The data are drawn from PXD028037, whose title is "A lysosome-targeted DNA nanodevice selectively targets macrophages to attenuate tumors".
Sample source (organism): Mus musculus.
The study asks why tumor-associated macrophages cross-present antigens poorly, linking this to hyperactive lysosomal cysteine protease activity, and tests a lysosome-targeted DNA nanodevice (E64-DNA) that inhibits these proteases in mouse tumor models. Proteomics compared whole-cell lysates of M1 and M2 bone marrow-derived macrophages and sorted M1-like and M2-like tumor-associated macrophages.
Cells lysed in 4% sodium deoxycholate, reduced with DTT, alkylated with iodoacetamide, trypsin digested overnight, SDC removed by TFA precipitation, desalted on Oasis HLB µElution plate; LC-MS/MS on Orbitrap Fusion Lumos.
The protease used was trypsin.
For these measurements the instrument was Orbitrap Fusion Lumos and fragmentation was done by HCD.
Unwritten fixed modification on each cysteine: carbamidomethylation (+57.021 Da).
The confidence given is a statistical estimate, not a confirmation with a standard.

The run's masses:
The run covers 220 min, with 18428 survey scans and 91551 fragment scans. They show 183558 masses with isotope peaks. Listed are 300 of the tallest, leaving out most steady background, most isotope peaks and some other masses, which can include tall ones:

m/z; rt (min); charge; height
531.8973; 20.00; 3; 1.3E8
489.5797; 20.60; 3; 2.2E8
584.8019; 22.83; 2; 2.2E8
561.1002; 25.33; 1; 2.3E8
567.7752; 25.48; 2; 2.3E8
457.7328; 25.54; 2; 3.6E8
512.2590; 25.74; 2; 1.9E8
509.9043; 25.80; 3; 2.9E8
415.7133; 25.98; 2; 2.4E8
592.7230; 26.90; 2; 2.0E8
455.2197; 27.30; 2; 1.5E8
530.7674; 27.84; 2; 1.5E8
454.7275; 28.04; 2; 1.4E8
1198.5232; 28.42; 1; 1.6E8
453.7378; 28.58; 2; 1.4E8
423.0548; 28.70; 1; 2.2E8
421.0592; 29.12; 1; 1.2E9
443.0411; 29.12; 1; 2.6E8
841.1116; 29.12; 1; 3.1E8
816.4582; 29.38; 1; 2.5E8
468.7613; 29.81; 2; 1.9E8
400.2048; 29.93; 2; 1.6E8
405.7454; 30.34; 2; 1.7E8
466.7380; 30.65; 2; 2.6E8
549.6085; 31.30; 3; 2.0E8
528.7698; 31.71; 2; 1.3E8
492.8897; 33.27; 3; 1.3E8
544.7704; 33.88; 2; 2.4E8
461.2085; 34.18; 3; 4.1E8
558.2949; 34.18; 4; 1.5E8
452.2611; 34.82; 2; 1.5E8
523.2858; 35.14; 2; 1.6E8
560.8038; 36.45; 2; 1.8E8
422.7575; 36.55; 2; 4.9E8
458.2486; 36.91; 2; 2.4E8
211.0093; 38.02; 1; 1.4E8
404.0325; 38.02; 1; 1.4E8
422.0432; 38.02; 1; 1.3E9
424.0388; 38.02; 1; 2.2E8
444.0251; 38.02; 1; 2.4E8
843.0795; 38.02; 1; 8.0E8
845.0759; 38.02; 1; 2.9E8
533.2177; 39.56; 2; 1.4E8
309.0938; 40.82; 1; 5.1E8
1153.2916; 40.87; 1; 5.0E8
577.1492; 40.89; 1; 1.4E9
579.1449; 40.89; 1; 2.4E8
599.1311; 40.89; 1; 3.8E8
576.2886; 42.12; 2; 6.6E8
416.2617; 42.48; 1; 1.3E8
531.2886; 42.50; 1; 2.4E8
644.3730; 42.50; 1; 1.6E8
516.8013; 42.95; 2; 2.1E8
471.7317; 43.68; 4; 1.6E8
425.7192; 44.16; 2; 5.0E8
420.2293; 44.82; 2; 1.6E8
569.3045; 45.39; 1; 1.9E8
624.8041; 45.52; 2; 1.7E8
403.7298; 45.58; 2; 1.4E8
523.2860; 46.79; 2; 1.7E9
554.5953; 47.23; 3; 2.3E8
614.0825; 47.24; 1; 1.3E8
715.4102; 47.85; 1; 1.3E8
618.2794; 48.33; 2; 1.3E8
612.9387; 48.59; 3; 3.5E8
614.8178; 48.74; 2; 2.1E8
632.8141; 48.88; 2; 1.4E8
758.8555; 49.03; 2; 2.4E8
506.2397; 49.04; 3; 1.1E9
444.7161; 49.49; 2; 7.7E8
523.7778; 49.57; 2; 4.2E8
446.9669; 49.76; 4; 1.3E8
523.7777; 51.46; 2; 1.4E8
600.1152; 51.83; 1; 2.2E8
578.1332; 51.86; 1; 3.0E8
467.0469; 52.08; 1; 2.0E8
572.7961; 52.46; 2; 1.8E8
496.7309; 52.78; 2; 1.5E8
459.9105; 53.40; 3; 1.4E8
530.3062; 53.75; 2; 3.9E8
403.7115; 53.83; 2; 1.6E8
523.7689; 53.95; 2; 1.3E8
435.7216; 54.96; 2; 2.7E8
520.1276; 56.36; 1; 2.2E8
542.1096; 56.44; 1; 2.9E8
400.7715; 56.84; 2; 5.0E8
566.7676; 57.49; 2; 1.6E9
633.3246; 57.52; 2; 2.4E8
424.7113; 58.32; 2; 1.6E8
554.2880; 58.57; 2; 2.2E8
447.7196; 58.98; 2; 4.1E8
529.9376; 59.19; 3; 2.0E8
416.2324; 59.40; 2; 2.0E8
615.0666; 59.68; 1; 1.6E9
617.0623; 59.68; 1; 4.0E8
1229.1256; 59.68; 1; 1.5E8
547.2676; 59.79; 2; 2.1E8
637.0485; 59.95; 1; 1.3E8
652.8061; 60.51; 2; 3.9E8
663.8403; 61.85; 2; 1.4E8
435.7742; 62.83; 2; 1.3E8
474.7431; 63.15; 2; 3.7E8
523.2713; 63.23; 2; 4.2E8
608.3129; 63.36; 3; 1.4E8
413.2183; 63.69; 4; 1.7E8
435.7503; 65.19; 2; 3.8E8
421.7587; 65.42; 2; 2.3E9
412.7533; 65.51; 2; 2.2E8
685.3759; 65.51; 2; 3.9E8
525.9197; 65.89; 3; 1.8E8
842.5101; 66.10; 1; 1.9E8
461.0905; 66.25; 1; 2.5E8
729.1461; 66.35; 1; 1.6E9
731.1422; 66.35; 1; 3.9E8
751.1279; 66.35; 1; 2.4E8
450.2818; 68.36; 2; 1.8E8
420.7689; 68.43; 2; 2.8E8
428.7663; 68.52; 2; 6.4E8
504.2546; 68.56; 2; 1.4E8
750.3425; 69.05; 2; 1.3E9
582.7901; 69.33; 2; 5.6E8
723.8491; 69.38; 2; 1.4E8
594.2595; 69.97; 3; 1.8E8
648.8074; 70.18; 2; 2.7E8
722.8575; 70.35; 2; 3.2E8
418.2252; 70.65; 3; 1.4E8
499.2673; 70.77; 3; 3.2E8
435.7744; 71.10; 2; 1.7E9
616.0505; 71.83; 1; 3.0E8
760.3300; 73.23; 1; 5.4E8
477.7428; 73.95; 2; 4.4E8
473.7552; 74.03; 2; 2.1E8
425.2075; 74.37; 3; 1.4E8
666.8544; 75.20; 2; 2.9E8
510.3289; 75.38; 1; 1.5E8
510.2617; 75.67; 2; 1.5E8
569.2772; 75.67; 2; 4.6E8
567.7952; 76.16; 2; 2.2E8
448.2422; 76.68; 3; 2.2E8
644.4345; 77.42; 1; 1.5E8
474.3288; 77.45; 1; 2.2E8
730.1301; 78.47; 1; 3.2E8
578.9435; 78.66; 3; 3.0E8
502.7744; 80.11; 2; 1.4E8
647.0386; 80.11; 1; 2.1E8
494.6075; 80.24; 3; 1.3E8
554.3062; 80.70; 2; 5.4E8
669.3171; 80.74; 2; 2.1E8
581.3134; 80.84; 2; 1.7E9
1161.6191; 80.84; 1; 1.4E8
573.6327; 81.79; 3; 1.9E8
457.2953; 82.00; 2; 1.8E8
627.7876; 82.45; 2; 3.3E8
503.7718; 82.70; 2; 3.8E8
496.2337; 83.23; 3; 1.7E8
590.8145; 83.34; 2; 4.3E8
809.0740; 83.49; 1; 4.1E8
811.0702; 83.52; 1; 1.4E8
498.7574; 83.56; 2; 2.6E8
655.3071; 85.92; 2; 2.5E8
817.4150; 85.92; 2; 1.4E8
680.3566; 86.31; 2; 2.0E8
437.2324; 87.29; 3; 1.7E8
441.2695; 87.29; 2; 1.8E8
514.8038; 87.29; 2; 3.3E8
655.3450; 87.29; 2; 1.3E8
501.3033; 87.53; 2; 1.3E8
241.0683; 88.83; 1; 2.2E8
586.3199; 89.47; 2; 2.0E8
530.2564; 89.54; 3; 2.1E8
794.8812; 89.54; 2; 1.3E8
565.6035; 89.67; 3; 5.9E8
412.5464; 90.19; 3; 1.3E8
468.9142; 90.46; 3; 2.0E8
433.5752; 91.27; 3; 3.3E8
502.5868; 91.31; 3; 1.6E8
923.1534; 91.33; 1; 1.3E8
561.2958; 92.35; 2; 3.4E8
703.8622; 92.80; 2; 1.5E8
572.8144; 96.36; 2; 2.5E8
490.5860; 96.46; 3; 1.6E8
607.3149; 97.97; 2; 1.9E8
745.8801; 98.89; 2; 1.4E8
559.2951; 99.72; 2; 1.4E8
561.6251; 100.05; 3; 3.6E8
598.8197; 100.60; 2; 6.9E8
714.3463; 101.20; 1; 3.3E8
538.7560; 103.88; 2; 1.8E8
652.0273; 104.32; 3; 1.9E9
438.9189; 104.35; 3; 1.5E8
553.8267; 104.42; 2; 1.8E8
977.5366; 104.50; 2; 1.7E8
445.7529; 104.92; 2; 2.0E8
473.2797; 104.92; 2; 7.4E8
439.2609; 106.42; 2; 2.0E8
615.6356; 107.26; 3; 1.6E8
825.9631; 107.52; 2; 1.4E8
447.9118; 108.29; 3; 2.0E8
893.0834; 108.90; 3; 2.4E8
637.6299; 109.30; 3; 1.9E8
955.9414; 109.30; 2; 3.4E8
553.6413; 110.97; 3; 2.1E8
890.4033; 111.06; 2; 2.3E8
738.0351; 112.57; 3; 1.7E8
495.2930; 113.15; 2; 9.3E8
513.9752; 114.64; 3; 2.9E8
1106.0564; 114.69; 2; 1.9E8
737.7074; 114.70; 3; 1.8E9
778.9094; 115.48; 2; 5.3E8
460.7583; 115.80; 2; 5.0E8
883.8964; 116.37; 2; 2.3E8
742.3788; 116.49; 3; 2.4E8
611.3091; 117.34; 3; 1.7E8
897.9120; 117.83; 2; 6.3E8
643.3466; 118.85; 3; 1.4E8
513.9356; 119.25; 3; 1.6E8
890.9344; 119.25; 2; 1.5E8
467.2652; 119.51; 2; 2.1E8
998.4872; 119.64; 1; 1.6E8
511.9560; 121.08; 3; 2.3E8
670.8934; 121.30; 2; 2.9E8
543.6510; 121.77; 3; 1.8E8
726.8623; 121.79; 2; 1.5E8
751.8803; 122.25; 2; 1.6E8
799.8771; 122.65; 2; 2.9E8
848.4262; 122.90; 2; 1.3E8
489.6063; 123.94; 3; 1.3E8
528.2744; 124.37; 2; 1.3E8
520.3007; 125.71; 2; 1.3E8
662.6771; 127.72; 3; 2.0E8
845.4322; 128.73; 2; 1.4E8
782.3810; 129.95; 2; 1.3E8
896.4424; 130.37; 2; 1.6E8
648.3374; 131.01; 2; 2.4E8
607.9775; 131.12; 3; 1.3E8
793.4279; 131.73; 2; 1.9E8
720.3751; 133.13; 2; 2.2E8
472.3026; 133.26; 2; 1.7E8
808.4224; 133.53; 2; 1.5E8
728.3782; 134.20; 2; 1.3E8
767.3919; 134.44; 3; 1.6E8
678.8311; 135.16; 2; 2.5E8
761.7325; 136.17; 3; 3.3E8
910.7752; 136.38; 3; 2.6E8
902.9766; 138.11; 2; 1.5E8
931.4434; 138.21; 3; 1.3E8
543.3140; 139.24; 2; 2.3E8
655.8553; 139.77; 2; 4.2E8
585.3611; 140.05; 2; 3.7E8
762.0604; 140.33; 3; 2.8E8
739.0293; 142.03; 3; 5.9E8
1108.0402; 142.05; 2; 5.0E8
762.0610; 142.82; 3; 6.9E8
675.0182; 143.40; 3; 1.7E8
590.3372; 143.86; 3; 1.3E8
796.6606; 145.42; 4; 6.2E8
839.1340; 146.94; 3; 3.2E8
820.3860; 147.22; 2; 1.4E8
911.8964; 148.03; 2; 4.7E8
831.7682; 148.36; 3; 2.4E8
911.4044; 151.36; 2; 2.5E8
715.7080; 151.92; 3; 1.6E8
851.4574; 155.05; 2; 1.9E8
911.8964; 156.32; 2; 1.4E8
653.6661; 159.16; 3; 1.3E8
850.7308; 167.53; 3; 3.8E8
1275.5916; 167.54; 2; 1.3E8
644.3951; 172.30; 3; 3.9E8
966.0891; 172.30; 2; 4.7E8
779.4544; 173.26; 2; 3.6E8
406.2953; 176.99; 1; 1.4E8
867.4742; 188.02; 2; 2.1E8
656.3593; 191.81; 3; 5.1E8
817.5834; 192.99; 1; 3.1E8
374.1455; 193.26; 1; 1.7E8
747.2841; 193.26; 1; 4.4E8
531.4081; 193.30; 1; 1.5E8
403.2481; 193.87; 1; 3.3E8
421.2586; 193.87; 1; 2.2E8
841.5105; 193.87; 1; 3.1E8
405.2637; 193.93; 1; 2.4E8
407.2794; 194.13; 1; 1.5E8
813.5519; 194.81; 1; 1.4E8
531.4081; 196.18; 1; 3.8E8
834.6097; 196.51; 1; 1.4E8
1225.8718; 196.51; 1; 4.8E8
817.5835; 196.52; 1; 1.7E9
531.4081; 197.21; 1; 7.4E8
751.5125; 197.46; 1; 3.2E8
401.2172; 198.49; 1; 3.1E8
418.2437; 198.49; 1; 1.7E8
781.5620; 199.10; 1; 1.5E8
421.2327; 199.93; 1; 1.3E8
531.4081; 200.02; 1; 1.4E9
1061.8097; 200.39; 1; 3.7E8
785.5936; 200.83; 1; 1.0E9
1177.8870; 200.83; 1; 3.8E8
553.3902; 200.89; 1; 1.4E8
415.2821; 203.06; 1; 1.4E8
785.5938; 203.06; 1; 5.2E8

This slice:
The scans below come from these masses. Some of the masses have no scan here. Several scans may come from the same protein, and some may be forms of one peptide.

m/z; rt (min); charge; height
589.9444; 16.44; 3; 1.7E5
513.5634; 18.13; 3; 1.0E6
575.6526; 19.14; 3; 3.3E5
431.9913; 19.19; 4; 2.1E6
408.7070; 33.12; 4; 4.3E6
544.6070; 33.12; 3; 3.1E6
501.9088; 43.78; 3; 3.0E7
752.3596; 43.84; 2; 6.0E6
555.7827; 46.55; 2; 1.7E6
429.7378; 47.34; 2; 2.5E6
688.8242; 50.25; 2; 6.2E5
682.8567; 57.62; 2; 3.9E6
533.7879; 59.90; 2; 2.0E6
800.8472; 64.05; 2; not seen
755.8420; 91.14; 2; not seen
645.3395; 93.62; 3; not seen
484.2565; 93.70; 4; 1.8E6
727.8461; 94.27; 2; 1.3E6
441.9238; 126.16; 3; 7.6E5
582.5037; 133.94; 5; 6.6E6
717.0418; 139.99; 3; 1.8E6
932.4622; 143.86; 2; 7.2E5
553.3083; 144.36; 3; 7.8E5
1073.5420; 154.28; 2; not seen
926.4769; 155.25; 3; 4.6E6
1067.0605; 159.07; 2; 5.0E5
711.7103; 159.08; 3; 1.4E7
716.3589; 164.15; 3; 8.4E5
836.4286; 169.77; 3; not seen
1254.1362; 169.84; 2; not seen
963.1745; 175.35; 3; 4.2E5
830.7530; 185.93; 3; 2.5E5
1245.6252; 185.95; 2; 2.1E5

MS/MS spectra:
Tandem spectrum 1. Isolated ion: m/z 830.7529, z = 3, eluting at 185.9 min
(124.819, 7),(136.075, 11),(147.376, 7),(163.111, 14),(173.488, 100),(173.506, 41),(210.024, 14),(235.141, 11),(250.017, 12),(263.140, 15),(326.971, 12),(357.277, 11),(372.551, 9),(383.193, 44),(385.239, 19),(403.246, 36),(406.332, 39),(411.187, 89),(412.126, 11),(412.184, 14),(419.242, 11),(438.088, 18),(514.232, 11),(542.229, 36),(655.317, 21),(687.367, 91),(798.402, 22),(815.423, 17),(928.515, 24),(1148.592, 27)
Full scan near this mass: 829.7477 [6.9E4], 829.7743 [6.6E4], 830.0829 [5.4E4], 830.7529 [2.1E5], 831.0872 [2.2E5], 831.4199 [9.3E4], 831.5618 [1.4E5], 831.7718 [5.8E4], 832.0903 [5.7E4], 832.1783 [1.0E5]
Peak labels:
687.367: y_7
411.187: b_4
383.193: a_4
542.229: b_5
1148.592: y_11
928.515: y_9
798.402: y_8-NH3
655.317: b_6
815.423: y_8
136.075: immonium Y
514.232: a_5
Best candidate: [Gln->pyro-Glu]-QEGLMISASLLSEGYLQPAGDLSK (90%)

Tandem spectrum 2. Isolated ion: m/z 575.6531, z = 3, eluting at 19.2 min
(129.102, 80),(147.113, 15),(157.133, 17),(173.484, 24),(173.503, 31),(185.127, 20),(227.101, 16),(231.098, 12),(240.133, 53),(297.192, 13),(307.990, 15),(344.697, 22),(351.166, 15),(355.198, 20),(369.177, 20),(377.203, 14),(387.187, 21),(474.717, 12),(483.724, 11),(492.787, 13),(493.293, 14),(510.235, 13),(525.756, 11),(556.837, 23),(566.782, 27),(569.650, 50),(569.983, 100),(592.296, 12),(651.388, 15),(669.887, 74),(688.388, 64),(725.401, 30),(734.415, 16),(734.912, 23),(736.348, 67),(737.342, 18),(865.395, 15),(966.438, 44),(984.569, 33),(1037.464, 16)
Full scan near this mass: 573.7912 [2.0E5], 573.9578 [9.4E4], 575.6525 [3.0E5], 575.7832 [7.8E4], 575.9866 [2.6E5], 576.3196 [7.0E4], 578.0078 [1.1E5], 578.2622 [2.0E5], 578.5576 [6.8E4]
Peak labels:
569.983: precursor-NH3+++
129.102: y_1-H2O
669.887: y_12++
688.388: y_6
240.133: b_2-H2O
569.650: precursor-H2O+++
984.569: y_9
725.401: b_13++
734.912: y_13++ iso1
556.837: y_10++
344.697: y_6++
387.187: b_3
355.198: internal KEP
369.177: b_3-H2O
227.101: internal EP
734.415: y_13++
147.113: y_1
377.203: y_3
493.293: y_9++ iso1
297.192: internal KPA
492.787: y_9++
231.098: internal TE
Best candidate: EKEPEKPAKPLTTEK (99%)

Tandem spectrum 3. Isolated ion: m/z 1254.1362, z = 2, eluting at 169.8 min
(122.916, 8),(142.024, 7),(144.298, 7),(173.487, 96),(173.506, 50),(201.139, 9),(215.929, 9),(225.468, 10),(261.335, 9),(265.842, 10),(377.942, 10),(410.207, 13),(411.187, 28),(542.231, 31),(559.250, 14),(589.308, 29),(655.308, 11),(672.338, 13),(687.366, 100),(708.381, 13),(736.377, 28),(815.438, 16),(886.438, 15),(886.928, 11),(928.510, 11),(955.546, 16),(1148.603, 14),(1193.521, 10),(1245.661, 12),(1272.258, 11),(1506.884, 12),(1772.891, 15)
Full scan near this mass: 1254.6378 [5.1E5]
Against scan 1, this peptide measures about 17.02 Da heavier. The peaks in common include scan 1's y_7, y_8, y_9 and y_11. Shifted by that mass: that scan's b_5 to 559.250, b_6 to 672.338.
Peak labels:
687.366: y_7
542.231: b_5-NH3
411.187: b_4-NH3
815.438: y_8
559.250: b_5
1148.603: y_11
672.338: b_6
410.207: b_4-H2O
655.308: b_6-NH3
928.510: y_9
Best candidate: QEGLMISASLLSEGYLQPAGDLSK (90%)

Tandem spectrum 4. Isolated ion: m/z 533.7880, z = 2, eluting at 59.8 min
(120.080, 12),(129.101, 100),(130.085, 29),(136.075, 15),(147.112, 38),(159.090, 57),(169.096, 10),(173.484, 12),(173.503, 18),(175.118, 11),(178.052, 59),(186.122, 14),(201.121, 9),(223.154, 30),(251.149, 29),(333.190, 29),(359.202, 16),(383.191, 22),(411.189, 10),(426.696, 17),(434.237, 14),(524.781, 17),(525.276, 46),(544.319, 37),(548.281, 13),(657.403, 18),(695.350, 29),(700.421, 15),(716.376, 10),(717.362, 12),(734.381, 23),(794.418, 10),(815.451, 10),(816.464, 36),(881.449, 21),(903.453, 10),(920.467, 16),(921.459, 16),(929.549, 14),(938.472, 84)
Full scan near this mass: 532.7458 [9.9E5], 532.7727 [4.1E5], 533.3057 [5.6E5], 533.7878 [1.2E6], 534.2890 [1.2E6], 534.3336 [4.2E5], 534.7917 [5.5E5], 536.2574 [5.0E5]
Peak labels:
129.101: y_1-H2O
938.472: y_8
159.090: immonium W
525.276: precursor-NH3++
147.112: y_1
333.190: y_2
695.350: y_5
130.085: y_1-NH3
734.381: b_7
881.449: y_7
524.781: precursor-H2O++
920.467: b_8
186.122: b_2
434.237: y_3
548.281: y_4
717.362: b_7-NH3
120.080: immonium F
716.376: b_7-H2O
169.096: b_2-NH3
794.418: y_6
Best candidate: KGSVFNTWK (99%)

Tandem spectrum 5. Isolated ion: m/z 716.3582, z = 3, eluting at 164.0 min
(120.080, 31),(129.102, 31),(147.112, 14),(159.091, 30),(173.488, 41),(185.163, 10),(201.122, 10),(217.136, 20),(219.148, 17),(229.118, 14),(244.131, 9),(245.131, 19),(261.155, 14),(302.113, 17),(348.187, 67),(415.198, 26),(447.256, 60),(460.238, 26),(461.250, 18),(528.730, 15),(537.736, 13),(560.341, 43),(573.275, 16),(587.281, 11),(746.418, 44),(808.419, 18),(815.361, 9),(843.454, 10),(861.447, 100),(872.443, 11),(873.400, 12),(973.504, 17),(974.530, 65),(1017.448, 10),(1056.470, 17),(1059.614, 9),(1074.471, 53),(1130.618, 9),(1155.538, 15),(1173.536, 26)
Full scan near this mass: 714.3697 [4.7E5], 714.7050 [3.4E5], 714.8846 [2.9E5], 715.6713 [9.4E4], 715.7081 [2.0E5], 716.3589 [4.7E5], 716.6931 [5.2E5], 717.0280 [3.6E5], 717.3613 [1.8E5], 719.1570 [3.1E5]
Peak labels:
861.447: y_7
348.187: y_3
974.530: y_8
447.256: y_4
1074.471: b_10
746.418: y_6
560.341: y_5
120.080: immonium F
129.102: y_1-H2O
159.091: immonium W
1173.536: b_11
415.198: internal IDW
1056.470: b_10-H2O
219.148: a_2
302.113: internal DW
528.730: b_10-H2O++
1155.538: b_11-H2O
261.155: y_2
147.112: y_1
229.118: internal ID
537.736: b_10++
873.400: b_7
201.122: internal ID-CO
1017.448: b_9
1130.618: y_10
244.131: y_2-NH3
Best candidate: VFN[Deamidated]HCLTGSGVIDWLVSNK (90%)

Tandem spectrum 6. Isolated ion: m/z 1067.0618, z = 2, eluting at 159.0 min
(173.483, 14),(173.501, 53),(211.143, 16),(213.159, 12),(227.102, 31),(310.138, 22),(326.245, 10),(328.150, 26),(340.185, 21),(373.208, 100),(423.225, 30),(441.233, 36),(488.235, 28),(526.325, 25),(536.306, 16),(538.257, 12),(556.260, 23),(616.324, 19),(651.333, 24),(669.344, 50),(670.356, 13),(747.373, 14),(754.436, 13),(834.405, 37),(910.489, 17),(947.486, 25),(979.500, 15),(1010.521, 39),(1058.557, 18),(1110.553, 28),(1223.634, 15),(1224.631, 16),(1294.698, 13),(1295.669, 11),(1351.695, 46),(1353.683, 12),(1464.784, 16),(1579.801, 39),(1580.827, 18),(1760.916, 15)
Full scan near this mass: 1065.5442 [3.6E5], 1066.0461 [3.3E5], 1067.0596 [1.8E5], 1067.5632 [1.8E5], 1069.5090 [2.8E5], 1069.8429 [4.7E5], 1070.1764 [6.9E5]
Peak labels:
373.208: y_3
669.344: b_6
1351.695: y_12
1010.521: y_18++
1579.801: y_14
834.405: y_7
441.233: b_4
227.102: internal PE
423.225: b_4-H2O
1110.553: y_9
488.235: y_4
328.150: internal PET
947.486: y_8
651.333: b_6-H2O
556.260: internal PETID
310.138: internal PET-H2O
340.185: b_3
616.324: y_5
1058.557: precursor-NH3++
910.489: b_9
1464.784: y_13
211.143: b_2
1224.631: y_10 iso1
536.306: b_5-H2O
1223.634: y_10
1760.916: b_16
747.373: y_6
Best candidate: LPETIDLGALYLSMKDPEK (99%)

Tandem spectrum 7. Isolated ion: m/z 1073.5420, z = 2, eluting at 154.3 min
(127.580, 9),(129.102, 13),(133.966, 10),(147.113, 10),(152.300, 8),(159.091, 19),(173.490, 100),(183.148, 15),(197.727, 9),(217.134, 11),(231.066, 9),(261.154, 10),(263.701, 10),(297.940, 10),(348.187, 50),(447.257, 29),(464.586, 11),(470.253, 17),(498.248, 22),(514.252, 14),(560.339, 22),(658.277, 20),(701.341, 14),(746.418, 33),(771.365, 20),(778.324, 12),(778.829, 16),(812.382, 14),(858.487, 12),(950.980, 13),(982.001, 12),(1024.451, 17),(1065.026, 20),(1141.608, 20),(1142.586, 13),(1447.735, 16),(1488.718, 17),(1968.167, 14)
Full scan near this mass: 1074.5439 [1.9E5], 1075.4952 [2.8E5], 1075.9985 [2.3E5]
Against scan 5, this peptide measures about 0.98 Da lighter. The peaks in common include scan 5's y_1, y_2, y_3, y_4, y_5 and y_6.
Peak labels:
348.187: y_3
746.418: y_6
447.257: y_4
498.248: b_4
560.339: y_5
1065.026: precursor-NH3++
771.365: b_6
658.277: b_5
159.091: immonium W
470.253: a_4
129.102: y_1-H2O
147.113: y_1
261.154: y_2
Best candidate: VFNHCLTGSGVIDWLVSNK (99%)

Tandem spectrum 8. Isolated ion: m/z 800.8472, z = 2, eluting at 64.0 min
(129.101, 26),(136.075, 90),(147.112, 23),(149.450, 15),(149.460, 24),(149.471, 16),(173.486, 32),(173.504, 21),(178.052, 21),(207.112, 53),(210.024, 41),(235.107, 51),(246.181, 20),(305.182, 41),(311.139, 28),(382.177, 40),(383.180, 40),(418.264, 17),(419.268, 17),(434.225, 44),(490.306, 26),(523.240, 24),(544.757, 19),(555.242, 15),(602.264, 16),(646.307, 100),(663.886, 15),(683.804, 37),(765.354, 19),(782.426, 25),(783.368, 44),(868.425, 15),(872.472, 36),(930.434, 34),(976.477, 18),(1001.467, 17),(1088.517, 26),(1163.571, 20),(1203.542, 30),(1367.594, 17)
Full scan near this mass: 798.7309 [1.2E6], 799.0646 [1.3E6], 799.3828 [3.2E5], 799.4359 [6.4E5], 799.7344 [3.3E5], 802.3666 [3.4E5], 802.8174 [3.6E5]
Peak labels:
646.307: y_6
136.075: immonium Y
207.112: a_2
235.107: b_2
783.368: y_7
434.225: y_4
383.180: y_7-H2O++
683.804: y_12++
930.434: y_8
1203.542: y_11
1088.517: y_10
129.101: y_1-H2O
147.112: y_1
544.757: y_10++
765.354: y_7-H2O
1001.467: y_9
602.264: y_11++
Best candidate: YAYDSAFHPDTGEK (99%)

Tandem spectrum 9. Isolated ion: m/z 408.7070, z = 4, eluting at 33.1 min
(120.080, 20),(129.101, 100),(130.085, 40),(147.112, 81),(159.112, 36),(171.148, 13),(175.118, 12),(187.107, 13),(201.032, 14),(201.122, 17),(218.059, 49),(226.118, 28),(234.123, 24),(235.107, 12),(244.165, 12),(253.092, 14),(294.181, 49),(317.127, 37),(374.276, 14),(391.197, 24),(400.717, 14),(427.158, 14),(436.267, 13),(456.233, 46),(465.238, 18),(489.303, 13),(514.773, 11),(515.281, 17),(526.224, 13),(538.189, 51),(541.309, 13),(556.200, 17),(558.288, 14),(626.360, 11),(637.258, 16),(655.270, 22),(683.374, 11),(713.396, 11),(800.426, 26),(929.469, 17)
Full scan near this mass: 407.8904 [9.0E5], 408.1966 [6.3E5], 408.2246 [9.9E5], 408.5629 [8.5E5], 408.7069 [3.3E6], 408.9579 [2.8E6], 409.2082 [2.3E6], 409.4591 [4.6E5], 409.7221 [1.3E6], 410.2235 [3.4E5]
Peak labels:
129.101: y_1-H2O
147.112: y_1
218.059: b_2
456.233: y_8-H2O++
130.085: y_1-NH3
317.127: b_3
159.112: internal SV-CO
800.426: y_7
465.238: y_8++
929.469: y_8
201.122: internal VT
427.158: internal SSHD
400.717: y_7++
374.276: y_3
558.288: y_10++
253.092: internal HD
187.107: internal SV
489.303: y_4
626.360: y_5
514.773: y_9++
713.396: y_6
Best candidate: GCVVTSVESSHDVKK (99%)

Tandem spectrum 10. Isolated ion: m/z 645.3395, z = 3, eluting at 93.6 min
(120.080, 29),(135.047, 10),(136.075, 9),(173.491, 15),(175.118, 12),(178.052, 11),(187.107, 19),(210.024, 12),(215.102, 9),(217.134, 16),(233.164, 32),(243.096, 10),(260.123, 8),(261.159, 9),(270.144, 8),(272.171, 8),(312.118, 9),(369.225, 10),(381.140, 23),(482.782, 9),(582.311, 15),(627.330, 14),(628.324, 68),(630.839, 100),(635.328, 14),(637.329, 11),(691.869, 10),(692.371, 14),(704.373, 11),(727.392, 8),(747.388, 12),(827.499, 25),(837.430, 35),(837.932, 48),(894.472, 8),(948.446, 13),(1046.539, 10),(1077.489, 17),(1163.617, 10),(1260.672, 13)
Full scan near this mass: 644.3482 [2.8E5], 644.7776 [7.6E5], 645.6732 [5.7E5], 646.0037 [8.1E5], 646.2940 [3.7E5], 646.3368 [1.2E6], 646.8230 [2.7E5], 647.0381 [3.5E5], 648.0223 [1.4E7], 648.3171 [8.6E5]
Peak labels:
628.324: y_5-NH3
837.932: y_13++ iso1
837.430: y_13++
233.164: a_2
120.080: immonium F
692.371: y_11++ iso1
635.328: y_10++
175.118: y_1
747.388: y_12-NH3++
691.869: y_11++
136.075: immonium Y
261.159: b_2
Best candidate: FLYQLHETEKEDLIR (90%)

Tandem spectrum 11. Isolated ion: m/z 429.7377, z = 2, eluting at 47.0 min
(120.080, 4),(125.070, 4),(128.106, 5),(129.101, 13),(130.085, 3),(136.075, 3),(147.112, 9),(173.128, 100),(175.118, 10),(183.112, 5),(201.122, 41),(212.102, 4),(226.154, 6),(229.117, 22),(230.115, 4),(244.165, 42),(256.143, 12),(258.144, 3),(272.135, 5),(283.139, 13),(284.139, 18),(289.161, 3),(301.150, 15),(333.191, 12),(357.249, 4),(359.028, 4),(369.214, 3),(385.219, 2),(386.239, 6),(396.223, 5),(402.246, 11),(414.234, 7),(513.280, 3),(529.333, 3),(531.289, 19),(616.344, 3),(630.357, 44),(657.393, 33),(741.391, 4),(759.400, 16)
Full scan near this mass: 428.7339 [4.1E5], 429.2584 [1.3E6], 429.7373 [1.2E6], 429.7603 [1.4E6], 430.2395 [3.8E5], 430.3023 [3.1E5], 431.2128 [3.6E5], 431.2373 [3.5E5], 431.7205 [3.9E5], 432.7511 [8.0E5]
Peak labels:
630.357: y_5
201.122: a_2
229.117: b_2
531.289: y_4
759.400: y_6
402.246: y_3
175.118: y_1
272.135: y_2-NH3
741.391: y_6-H2O
289.161: y_2
513.280: y_4-H2O
385.219: y_3-NH3
Best candidate: VEVEINR (99%)
Probable second peptide in the scan: TVGATALPK/2 at m/z 429.26, with y_1 147.112, y_2 244.165, b_3 258.144, y_3 357.249, y_5 529.333, y_7 657.393

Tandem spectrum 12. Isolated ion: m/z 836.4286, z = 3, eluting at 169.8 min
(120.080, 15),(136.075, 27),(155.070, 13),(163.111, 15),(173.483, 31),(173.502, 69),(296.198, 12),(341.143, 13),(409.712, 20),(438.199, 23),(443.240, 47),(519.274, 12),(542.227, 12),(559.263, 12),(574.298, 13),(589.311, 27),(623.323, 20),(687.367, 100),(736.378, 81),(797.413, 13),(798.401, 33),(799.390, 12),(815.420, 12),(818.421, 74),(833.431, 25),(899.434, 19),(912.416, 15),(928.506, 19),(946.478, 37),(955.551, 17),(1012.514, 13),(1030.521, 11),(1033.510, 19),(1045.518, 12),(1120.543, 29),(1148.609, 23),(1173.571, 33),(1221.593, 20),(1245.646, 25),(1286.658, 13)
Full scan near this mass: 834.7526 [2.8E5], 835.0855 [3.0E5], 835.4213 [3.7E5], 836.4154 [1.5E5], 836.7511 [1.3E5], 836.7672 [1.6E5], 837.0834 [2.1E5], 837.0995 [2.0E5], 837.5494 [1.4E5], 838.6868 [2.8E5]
The same neutral mass as scan 3, at another charge and at about the same time. Recurring here: scan 3's b_5, y_7, y_8, y_9 and y_11.
Peak labels:
687.367: y_7
798.401: y_8-NH3
136.075: immonium Y
1148.609: y_11
928.506: y_9
899.434: b_9-H2O
1012.514: b_10-H2O
341.143: internal PAGD
797.413: y_8-H2O
815.420: y_8
519.274: y_5
559.263: b_5
542.227: b_5-NH3
1030.521: b_10
Best candidate: QEGLMISASLLSEGYLQPAGDLSK (90%)

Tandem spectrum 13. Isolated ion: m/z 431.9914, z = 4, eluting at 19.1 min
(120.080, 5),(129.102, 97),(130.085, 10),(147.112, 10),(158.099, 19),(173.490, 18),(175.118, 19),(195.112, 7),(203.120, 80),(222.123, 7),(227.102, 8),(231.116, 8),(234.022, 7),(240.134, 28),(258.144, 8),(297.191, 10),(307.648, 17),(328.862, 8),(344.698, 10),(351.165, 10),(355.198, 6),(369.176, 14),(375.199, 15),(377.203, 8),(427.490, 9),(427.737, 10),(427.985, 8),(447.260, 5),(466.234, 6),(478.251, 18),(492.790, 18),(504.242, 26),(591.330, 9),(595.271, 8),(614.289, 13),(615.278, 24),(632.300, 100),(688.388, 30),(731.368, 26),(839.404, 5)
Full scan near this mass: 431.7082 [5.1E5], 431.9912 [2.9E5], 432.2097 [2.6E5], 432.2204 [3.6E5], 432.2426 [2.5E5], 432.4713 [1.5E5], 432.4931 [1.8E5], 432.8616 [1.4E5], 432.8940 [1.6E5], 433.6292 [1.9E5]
The same neutral mass as scan 2, in a different charge state and at about the same time. Shared peaks include that scan's y_1, y_3, y_6, y_6++ and y_9++.
Peak labels:
129.102: y_1-H2O
688.388: y_6
240.134: b_2-H2O
492.790: y_9++
478.251: y_4
369.176: b_3-H2O
427.737: precursor-NH3++++
344.698: y_6++
147.112: y_1
130.085: y_1-NH3
297.191: internal KPA
591.330: y_5
427.490: precursor-H2O++++
258.144: b_2
595.271: b_5-H2O
427.985: precursor-NH3++++ iso1
231.116: y_4-NH3++
377.203: y_3
328.862: y_9+++
355.198: internal KEP
466.234: b_4-H2O
Best candidate: EKEPEKPAKPLTTEK (99%)

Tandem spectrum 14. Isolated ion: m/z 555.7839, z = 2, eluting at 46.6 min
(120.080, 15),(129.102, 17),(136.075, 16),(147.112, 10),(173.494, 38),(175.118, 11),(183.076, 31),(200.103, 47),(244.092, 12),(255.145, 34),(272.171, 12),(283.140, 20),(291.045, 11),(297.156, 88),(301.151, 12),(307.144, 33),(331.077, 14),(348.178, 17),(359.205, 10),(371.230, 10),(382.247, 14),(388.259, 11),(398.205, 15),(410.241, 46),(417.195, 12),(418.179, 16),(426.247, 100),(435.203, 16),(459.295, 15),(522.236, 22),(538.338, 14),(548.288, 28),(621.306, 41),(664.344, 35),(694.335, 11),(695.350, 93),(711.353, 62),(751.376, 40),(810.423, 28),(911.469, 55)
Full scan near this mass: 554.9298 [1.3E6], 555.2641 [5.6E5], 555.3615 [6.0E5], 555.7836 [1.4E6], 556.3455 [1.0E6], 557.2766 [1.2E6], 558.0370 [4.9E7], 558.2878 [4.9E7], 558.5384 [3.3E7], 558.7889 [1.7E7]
Peak labels:
711.353: y_5
911.469: y_7
200.103: b_2
307.144: y_2
183.076: b_2-NH3
548.288: y_4
810.423: y_6
283.140: b_3-H2O
129.102: y_1-H2O
136.075: immonium Y
418.179: y_3-NH3
435.203: y_3
417.195: y_3-H2O
301.151: b_3
147.112: y_1
Best candidate: AQTVYLQCK (99%)

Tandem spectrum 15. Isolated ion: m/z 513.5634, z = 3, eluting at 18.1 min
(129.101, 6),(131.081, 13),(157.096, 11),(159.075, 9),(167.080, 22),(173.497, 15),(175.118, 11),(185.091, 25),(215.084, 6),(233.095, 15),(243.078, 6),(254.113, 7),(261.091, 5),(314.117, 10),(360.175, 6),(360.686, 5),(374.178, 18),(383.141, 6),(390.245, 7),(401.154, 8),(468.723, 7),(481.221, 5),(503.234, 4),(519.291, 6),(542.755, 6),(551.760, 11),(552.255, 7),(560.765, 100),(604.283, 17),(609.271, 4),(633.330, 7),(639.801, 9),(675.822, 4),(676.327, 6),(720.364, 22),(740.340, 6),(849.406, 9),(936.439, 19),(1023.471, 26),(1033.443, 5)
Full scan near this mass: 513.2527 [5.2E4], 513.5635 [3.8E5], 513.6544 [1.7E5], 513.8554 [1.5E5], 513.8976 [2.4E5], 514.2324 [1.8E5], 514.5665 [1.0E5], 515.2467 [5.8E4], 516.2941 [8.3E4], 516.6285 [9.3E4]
Peak labels:
560.765: y_10++
1023.471: y_9
185.091: internal SP
720.364: y_6
167.080: internal SP-H2O
936.439: y_8
604.283: y_11++
233.095: a_2
131.081: internal AS-CO
175.118: y_1
551.760: y_10-H2O++
157.096: internal SP-CO
314.117: b_3-H2O
849.406: y_7
159.075: internal AS
639.801: y_12++
390.245: y_3
468.723: y_8++
633.330: y_5
552.255: y_10-NH3++
243.078: b_2-H2O
519.291: y_4
360.686: y_6++
261.091: b_2
503.234: y_9-H2O++
Best candidate: EMASPSSESNESKR (99%)

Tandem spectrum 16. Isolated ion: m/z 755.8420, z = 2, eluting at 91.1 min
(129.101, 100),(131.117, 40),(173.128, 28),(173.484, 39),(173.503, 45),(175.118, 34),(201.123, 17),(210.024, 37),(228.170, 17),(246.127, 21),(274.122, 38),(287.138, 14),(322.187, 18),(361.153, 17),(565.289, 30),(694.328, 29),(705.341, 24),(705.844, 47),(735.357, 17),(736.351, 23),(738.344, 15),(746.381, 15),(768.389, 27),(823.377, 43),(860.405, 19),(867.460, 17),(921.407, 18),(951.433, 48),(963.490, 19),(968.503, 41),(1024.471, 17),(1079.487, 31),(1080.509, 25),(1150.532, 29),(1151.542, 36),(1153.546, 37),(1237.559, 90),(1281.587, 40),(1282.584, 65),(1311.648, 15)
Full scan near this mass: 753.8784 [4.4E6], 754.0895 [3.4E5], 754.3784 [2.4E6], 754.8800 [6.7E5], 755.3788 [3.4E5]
Peak labels:
1237.559: y_10
951.433: y_7
823.377: y_6
274.122: b_2
1151.542: y_9 iso1
175.118: y_1
1079.487: y_8
565.289: y_4
694.328: y_5
1150.532: y_9
246.127: a_2
322.187: y_2
361.153: b_3
Best candidate: LCSAQQEEGWFR (99%)

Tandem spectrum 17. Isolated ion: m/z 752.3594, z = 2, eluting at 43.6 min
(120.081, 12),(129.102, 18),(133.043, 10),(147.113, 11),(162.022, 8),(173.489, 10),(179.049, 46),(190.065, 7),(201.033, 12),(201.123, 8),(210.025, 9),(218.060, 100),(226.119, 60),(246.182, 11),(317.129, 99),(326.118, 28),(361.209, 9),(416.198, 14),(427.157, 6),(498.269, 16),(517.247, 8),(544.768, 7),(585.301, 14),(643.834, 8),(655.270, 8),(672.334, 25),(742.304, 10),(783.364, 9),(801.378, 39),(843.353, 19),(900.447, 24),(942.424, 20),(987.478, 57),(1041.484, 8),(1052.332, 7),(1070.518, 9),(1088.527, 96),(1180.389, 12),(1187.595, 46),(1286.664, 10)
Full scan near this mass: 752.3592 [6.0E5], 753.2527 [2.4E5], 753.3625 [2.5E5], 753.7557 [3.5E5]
Relative to scan 9, the neutral mass is about 128.09 Da lighter. Recurring here: that scan's b_2, b_3 and y_1. Shifted by that mass: that scan's y_3 to 246.182 (y_2 here), y_4 to 361.209 (y_3 here), y_5 to 498.269 (y_4 here), y_6 to 585.301 (y_5 here), y_7 to 672.334 (y_6 here).
Peak labels:
218.060: b_2
317.129: b_3
1088.527: y_10
987.478: y_9
1187.595: y_11
801.378: y_7
672.334: y_6
900.447: y_8
129.102: y_1-H2O
498.269: y_4
416.198: b_4
585.301: y_5
147.113: y_1
246.182: y_2
133.043: immonium C(cam)
1286.664: y_12
361.209: y_3
1070.518: y_10-H2O
783.364: y_7-H2O
643.834: y_12++
517.247: b_5
201.123: internal VT
544.768: y_10++
190.065: a_2
427.157: internal SSHD
Best candidate: GCVVTSVESSHDVK (99%)

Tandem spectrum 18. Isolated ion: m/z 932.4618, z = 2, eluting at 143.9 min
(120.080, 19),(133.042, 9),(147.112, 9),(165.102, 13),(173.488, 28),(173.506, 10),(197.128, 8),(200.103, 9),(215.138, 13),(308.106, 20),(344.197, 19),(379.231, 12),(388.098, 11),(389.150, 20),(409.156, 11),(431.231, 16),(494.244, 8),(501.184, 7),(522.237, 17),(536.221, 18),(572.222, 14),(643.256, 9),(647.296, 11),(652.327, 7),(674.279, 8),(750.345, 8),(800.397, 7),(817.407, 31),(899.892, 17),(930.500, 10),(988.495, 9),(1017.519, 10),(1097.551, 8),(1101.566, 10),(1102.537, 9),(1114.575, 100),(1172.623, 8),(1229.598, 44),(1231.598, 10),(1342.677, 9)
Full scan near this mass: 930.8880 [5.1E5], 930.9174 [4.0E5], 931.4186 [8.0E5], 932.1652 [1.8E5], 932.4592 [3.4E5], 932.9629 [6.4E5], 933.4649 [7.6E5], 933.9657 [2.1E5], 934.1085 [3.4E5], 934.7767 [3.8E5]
Peak labels:
1114.575: y_10
1229.598: y_11
817.407: y_7
389.150: internal CID
308.106: internal FC
120.080: immonium F
344.197: b_3-H2O
522.237: b_4
215.138: b_2
647.296: y_5
409.156: internal TFC
1017.519: y_9
930.500: y_8
133.042: immonium C(cam)
1342.677: y_12
147.112: y_1
750.345: b_6
1097.551: y_10-NH3
197.128: b_2-H2O
494.244: a_4
Best candidate: ITFCIDPSLGLNEEQK (99%)

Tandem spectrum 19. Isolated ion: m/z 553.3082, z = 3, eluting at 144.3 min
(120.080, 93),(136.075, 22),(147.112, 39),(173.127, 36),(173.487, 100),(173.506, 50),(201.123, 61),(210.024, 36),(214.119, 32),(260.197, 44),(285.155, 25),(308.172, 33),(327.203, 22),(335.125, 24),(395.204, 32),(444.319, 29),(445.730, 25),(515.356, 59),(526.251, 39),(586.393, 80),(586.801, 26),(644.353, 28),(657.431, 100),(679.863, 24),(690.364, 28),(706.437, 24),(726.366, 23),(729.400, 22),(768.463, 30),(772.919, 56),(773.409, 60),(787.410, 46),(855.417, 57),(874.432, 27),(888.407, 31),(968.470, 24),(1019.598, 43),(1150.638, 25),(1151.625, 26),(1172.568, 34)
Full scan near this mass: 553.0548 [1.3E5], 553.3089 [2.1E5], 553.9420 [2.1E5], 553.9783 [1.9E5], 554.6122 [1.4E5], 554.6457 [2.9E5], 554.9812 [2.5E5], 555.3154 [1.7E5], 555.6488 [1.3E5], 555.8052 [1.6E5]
Peak labels:
657.431: y_7
120.080: immonium F
586.393: y_6
201.123: b_2
515.356: y_5
855.417: b_8-H2O
772.919: y_15++
260.197: y_2
1019.598: y_10
147.112: y_1
173.127: a_2
308.172: internal VAH
395.204: internal SVAH
214.119: internal AAA
768.463: y_8-NH3
444.319: y_4
644.353: y_12++
1150.638: y_11
285.155: internal AAAA
679.863: y_13++
726.366: b_7
327.203: internal AAAL
729.400: y_14++
Best candidate: ISVAHMSFQAAAALLK (99%)

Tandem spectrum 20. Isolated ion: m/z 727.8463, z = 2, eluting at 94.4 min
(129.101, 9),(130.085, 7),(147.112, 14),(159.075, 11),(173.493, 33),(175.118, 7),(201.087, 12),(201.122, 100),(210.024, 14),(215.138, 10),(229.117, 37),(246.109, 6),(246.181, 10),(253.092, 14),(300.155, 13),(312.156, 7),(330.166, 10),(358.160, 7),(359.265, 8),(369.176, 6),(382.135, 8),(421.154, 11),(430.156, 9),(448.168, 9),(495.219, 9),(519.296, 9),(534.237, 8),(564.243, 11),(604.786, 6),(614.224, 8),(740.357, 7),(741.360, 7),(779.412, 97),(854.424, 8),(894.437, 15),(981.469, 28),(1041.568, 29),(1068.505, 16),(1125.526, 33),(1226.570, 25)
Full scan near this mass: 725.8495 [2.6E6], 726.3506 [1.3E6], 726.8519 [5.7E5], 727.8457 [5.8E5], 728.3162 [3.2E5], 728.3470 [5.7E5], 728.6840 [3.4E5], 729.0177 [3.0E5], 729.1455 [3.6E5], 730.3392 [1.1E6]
Peak labels:
201.122: a_2
779.412: y_6
229.117: b_2
1125.526: y_10
981.469: y_8
1226.570: y_11
1068.505: y_9
894.437: y_7
147.112: y_1
159.075: internal TG
421.154: internal PYC
330.166: b_3
246.181: y_2
215.138: internal IT
519.296: y_4
129.101: y_1-H2O
534.237: internal PYCI
359.265: y_3
130.085: y_1-NH3
312.156: b_3-H2O
246.109: internal TGS
369.176: b_4-H2O
604.786: y_11-H2O++
Best candidate: DITGSSDPYCIVK (99%)

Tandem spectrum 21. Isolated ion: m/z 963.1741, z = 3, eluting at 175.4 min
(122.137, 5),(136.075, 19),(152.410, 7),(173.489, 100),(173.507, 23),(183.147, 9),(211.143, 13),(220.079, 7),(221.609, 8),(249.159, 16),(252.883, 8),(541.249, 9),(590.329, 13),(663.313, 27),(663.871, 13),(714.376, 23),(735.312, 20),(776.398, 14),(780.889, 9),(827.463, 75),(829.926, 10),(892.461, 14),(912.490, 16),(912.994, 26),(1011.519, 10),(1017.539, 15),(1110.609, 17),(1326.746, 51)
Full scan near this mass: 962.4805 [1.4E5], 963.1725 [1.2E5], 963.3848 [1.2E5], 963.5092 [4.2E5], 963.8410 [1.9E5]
Peak labels:
827.463: b_7
1326.746: y_11
663.313: y_5
714.376: b_6
735.312: internal PSVCYQ
136.075: immonium Y
1110.609: b_10
1017.539: y_8
776.398: y_6
663.871: y_11++
211.143: internal LP
Best candidate: LRDETVLPSVCYQPLVQLLCQEVK (90%)

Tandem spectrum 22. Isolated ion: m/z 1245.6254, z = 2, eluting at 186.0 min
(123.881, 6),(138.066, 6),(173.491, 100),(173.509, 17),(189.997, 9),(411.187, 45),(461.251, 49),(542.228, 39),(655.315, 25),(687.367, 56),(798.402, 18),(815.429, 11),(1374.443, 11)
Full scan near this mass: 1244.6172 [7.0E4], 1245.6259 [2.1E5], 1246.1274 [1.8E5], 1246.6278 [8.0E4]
Same neutral mass as scan 1, in a different charge state and at about the same time. Recurring here: that scan's b_4, b_5, b_6, y_7 and y_8.
Peak labels:
687.367: y_7
411.187: b_4
542.228: b_5
655.315: b_6
798.402: y_8-NH3
815.429: y_8
Best candidate: [Gln->pyro-Glu]-QEGLMISASLLSEGYLQPAGDLSK (60%)

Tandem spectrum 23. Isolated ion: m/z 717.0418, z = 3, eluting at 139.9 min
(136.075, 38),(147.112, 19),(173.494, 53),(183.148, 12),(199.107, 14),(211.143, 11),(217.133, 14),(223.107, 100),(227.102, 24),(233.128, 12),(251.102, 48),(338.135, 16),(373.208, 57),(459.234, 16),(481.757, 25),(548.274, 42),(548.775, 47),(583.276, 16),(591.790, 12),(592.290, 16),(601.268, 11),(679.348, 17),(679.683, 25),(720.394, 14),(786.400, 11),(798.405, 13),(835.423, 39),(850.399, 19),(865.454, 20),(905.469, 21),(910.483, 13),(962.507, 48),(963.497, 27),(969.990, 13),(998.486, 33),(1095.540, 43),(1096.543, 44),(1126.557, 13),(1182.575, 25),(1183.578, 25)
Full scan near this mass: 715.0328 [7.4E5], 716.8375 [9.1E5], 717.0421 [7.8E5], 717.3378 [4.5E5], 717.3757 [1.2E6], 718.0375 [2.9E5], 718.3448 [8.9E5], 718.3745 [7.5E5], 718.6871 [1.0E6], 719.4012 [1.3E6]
Against scan 6, this peptide measures about 15.99 Da heavier. Shared peaks include scan 6's b_2, b_9 and y_3. Moved by the same mass: scan 6's y_7 to 850.399, y_8 to 963.497, y_9 to 1126.557.
Peak labels:
373.208: y_3
136.075: immonium Y
963.497: y_8
679.683: y_18+++ iso1
905.469: y_16++
850.399: y_7
147.112: y_1
679.348: y_18+++
1126.557: y_9
798.405: y_14++
969.990: y_17++
910.483: b_9
183.148: a_2
211.143: b_2
786.400: y_7-CH4SO
Best candidate: LPETIDLGALYLSM[Oxidation]KDPEK (99%)
Probable second peptide in the scan: SYSPYDMLESIK/2 at m/z 716.84, with b_2 251.102, b_3 338.135, y_6 720.394, y_7 835.423, y_8 998.486, y_9 1095.540, y_10 1182.575

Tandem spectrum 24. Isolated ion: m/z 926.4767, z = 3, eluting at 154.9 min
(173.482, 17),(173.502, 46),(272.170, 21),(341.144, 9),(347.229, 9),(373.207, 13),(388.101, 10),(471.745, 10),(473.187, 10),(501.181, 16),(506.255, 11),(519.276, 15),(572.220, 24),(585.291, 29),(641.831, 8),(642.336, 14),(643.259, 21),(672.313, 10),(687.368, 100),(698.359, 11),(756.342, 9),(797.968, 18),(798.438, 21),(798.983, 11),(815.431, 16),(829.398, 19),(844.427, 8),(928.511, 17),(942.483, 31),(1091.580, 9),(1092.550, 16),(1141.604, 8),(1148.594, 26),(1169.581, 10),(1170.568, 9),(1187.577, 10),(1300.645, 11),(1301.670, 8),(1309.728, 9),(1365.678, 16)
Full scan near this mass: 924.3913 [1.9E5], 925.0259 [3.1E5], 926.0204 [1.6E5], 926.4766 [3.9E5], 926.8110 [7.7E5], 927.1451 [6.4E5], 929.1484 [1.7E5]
Relative to scan 12, this peptide measures about 270.14 Da heavier. Recurring here: scan 12's y_5, y_7, y_8, y_9 and y_11. Shifted by that mass: scan 12's b_5 to 829.398 (b_7 here).
Peak labels:
687.368: y_7
942.483: b_8
585.291: b_11-H2O++
1148.594: y_11
829.398: b_7
928.511: y_9
815.431: y_8
519.276: y_5
506.255: b_9-H2O++
698.359: b_6
471.745: b_8++
1187.577: b_11
1169.581: b_11-H2O
1091.580: y_10
347.229: y_3
1170.568: b_11-NH3
341.144: internal PAGD
641.831: b_12-H2O++
Best candidate: NRQEGLMISASLLSEGYLQPAGDLSK (90%)

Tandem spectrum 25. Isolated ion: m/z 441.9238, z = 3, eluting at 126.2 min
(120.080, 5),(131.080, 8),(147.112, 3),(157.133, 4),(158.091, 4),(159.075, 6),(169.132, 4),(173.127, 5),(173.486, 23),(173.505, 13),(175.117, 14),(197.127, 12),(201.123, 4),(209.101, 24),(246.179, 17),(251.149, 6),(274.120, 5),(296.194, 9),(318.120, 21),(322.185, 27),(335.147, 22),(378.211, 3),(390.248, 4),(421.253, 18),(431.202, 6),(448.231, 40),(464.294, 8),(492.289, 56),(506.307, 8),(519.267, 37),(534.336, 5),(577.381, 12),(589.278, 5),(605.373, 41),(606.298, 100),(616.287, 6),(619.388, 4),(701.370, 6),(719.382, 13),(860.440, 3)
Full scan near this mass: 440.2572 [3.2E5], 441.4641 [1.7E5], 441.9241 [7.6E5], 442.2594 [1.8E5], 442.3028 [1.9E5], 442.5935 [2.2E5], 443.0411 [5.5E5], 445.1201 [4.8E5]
Peak labels:
606.298: y_5
492.289: b_5
605.373: b_6
448.231: y_3
519.267: y_4
322.185: b_3
209.101: b_2
335.147: y_2
318.120: y_2-NH3
421.253: b_4
175.117: y_1
719.382: y_6
577.381: a_6
131.080: internal SA-CO
464.294: a_5
159.075: internal SA
701.370: y_6-H2O
431.202: y_3-NH3
251.149: internal HL
589.278: y_5-NH3
274.120: internal IC
173.127: internal LS-CO
201.123: internal LS
158.091: y_1-NH3
Best candidate: AHLVALLSAICR (99%)

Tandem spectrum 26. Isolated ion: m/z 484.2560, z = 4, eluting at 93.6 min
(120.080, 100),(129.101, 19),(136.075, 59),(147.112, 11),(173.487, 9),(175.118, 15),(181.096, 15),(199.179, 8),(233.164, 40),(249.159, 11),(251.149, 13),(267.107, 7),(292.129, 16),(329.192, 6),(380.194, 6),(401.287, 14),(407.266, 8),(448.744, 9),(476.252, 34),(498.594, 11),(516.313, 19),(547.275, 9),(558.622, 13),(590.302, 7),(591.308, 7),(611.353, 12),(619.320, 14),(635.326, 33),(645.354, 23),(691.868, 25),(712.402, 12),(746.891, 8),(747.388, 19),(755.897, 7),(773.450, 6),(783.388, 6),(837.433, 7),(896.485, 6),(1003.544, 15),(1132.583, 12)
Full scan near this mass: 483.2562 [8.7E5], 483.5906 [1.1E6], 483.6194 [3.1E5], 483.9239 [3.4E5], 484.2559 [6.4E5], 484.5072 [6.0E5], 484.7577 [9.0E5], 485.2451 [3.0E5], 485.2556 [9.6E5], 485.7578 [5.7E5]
The same neutral mass as scan 10, in a different charge state and at about the same time. Recurring here: that scan's y_1, y_10++, y_11++ and y_13++.
Peak labels:
120.080: immonium F
136.075: immonium Y
233.164: a_2
635.326: y_10++
691.868: y_11++
645.354: y_5
747.388: y_12-NH3++
516.313: y_4
292.129: internal YQ
175.118: y_1
1003.544: y_8
401.287: y_3
558.622: y_13+++
251.149: internal LH
1132.583: y_9
746.891: y_12-H2O++
755.897: y_12++
267.107: internal HE
837.433: y_13++
380.194: internal LHE
773.450: y_6
Best candidate: FLYQLHETEKEDLIR (99%)

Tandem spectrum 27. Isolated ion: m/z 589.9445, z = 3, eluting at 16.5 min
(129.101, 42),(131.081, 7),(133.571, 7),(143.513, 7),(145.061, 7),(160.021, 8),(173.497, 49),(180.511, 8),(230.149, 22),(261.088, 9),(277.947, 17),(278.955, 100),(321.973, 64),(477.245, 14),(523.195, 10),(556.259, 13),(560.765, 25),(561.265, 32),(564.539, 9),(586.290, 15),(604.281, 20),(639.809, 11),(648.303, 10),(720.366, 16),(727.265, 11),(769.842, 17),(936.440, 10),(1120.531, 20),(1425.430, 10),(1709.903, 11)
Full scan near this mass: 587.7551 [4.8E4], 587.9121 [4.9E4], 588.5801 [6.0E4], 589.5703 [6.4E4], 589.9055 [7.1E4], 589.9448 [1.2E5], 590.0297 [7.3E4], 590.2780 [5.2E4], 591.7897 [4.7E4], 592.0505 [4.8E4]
Relative to scan 15, this peptide measures about 229.14 Da heavier. Recurring here: that scan's y_6, y_8, y_10++, y_11++ and y_12++.
Peak labels:
561.265: b_5
560.765: y_10++
230.149: b_2
604.281: y_11++
1120.531: y_10
769.842: y_14++
720.366: y_6
556.259: y_15+++
639.809: y_12++
936.440: y_8
648.303: b_6
Best candidate: TKEMASPSSESNESKR (90%)

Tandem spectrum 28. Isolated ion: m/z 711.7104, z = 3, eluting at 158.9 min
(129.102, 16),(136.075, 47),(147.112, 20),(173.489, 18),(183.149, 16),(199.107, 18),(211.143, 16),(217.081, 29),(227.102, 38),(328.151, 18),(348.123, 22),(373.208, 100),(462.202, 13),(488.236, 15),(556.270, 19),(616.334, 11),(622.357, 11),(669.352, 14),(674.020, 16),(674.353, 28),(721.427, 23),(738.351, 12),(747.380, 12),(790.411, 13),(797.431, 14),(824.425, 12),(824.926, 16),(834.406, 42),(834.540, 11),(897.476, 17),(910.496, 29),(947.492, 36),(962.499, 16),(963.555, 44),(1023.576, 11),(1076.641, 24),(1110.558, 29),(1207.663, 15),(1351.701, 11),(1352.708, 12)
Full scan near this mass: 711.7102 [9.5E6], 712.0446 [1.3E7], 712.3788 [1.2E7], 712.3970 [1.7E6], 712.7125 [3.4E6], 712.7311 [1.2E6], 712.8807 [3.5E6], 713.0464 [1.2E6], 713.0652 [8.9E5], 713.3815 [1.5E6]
Same neutral mass as scan 6, in a different charge state and at about the same time. Shared peaks include scan 6's y_3, y_4, y_5, y_6, y_7, y_8, y_9 and y_12.
Peak labels:
373.208: y_3
136.075: immonium Y
834.406: y_7
227.102: internal PE
947.492: y_8
1110.558: y_9
910.496: b_9
674.353: y_18+++ iso1
147.112: y_1
199.107: internal PE-CO
328.151: internal PET
897.476: y_16++
183.149: a_2
674.020: y_18+++
129.102: y_1-H2O
211.143: b_2
488.236: y_4
669.352: b_6
462.202: internal SMKD
790.411: y_14++
1352.708: y_12 iso1
747.380: y_6
616.334: y_5
1023.576: b_10
1351.701: y_12
Best candidate: LPETIDLGALYLSMKDPEK (99%)

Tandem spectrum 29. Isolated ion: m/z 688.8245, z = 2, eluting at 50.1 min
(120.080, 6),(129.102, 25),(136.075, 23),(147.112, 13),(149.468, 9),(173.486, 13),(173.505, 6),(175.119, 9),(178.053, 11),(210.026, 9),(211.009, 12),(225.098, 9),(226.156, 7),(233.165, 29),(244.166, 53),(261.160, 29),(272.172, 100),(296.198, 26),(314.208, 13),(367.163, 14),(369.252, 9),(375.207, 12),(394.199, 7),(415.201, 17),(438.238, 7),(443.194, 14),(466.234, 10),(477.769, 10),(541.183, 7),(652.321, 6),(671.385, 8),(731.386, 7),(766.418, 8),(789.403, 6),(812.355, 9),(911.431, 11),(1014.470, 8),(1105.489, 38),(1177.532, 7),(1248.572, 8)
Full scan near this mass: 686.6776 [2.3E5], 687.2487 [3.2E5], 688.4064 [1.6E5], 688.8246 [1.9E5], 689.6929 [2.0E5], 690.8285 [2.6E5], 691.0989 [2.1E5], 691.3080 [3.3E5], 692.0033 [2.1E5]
Peak labels:
272.172: y_2
1105.489: b_10
367.163: b_4
911.431: y_7
466.234: b_5
812.355: y_6
175.119: y_1
1248.572: y_11-NH3
541.183: internal CHQD
438.238: a_5
652.321: y_5
Best candidate: [Gln->pyro-Glu]-QPSAVVCHQDPR (99%)

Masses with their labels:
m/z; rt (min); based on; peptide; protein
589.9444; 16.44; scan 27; TKEMASPSSESNESKR; Sec23ip
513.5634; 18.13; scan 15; EMASPSSESNESKR; Sec23ip
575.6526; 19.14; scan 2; EKEPEKPAKPLTTEK; Smap1
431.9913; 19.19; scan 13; EKEPEKPAKPLTTEK; Smap1
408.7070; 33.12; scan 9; GCVVTSVESSHDVKK; Plek
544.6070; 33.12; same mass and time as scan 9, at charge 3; GCVVTSVESSHDVKK; Plek
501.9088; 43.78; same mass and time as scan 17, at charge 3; GCVVTSVESSHDVK; Plek
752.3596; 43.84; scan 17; GCVVTSVESSHDVK; Plek
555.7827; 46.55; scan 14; AQTVYLQCK; Rasa4
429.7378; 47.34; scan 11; VEVEINR; Sec23ip
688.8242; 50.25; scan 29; [Gln->pyro-Glu]-QPSAVVCHQDPR; Rhbdf2
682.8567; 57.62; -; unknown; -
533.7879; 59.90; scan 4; KGSVFNTWK; Plek
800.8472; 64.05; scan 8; YAYDSAFHPDTGEK; Sfxn1
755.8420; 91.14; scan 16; LCSAQQEEGWFR; Rasa4
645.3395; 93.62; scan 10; FLYQLHETEKEDLIR; Snrnp200
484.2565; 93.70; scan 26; FLYQLHETEKEDLIR; Snrnp200
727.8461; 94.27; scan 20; DITGSSDPYCIVK; Rasa4
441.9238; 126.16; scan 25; AHLVALLSAICR; Rasa4
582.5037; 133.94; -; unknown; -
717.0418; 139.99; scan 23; LPETIDLGALYLSM[Oxidation]KDPEK; Plek
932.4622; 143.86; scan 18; ITFCIDPSLGLNEEQK; Acad8
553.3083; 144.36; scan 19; ISVAHMSFQAAAALLK; Rhbdf2
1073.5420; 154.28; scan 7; VFNHCLTGSGVIDWLVSNK; Plek
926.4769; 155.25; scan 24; NRQEGLMISASLLSEGYLQPAGDLSK; Plek
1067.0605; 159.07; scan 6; LPETIDLGALYLSMKDPEK; Plek
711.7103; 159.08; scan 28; LPETIDLGALYLSMKDPEK; Plek
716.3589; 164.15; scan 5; VFN[Deamidated]HCLTGSGVIDWLVSNK; Plek
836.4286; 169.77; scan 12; QEGLMISASLLSEGYLQPAGDLSK; Plek
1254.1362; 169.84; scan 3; QEGLMISASLLSEGYLQPAGDLSK; Plek
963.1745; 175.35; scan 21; LRDETVLPSVCYQPLVQLLCQEVK; Rasa4
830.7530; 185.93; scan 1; [Gln->pyro-Glu]-QEGLMISASLLSEGYLQPAGDLSK; Plek
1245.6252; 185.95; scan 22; [Gln->pyro-Glu]-QEGLMISASLLSEGYLQPAGDLSK (uncertain); Plek, if the peptide is right

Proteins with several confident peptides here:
- Scans 1, 3, 4, 5, 6, 7, 9, 12, 17, 23, 24 and 28: 7 peptides of Pleckstrin (Plek, Q9JHK5). These scans cover residues 14-22, 120-138, 151-169, 173-198 and 294-308 of its 350 residues. Scan 22 may belong here too.
- Scans 11, 15 and 27: 3 peptides of SEC23-interacting protein (Sec23ip, Q6NZC7). These scans cover residues 551-557 and 730-745 of its 998 residues.
- Scans 14, 16, 20, 21 and 25: 5 peptides of Ras GTPase-activating protein 4 (Rasa4, Q6PFQ7). These scans cover residues 21-33, 222-233, 257-280, 417-428 and 647-655 of its 802 residues.
- Scans 19 and 29: 2 peptides of Inactive rhomboid protein 2 (Rhbdf2, Q80WQ6). These scans cover residues 208-223 and 514-525 of its 827 residues.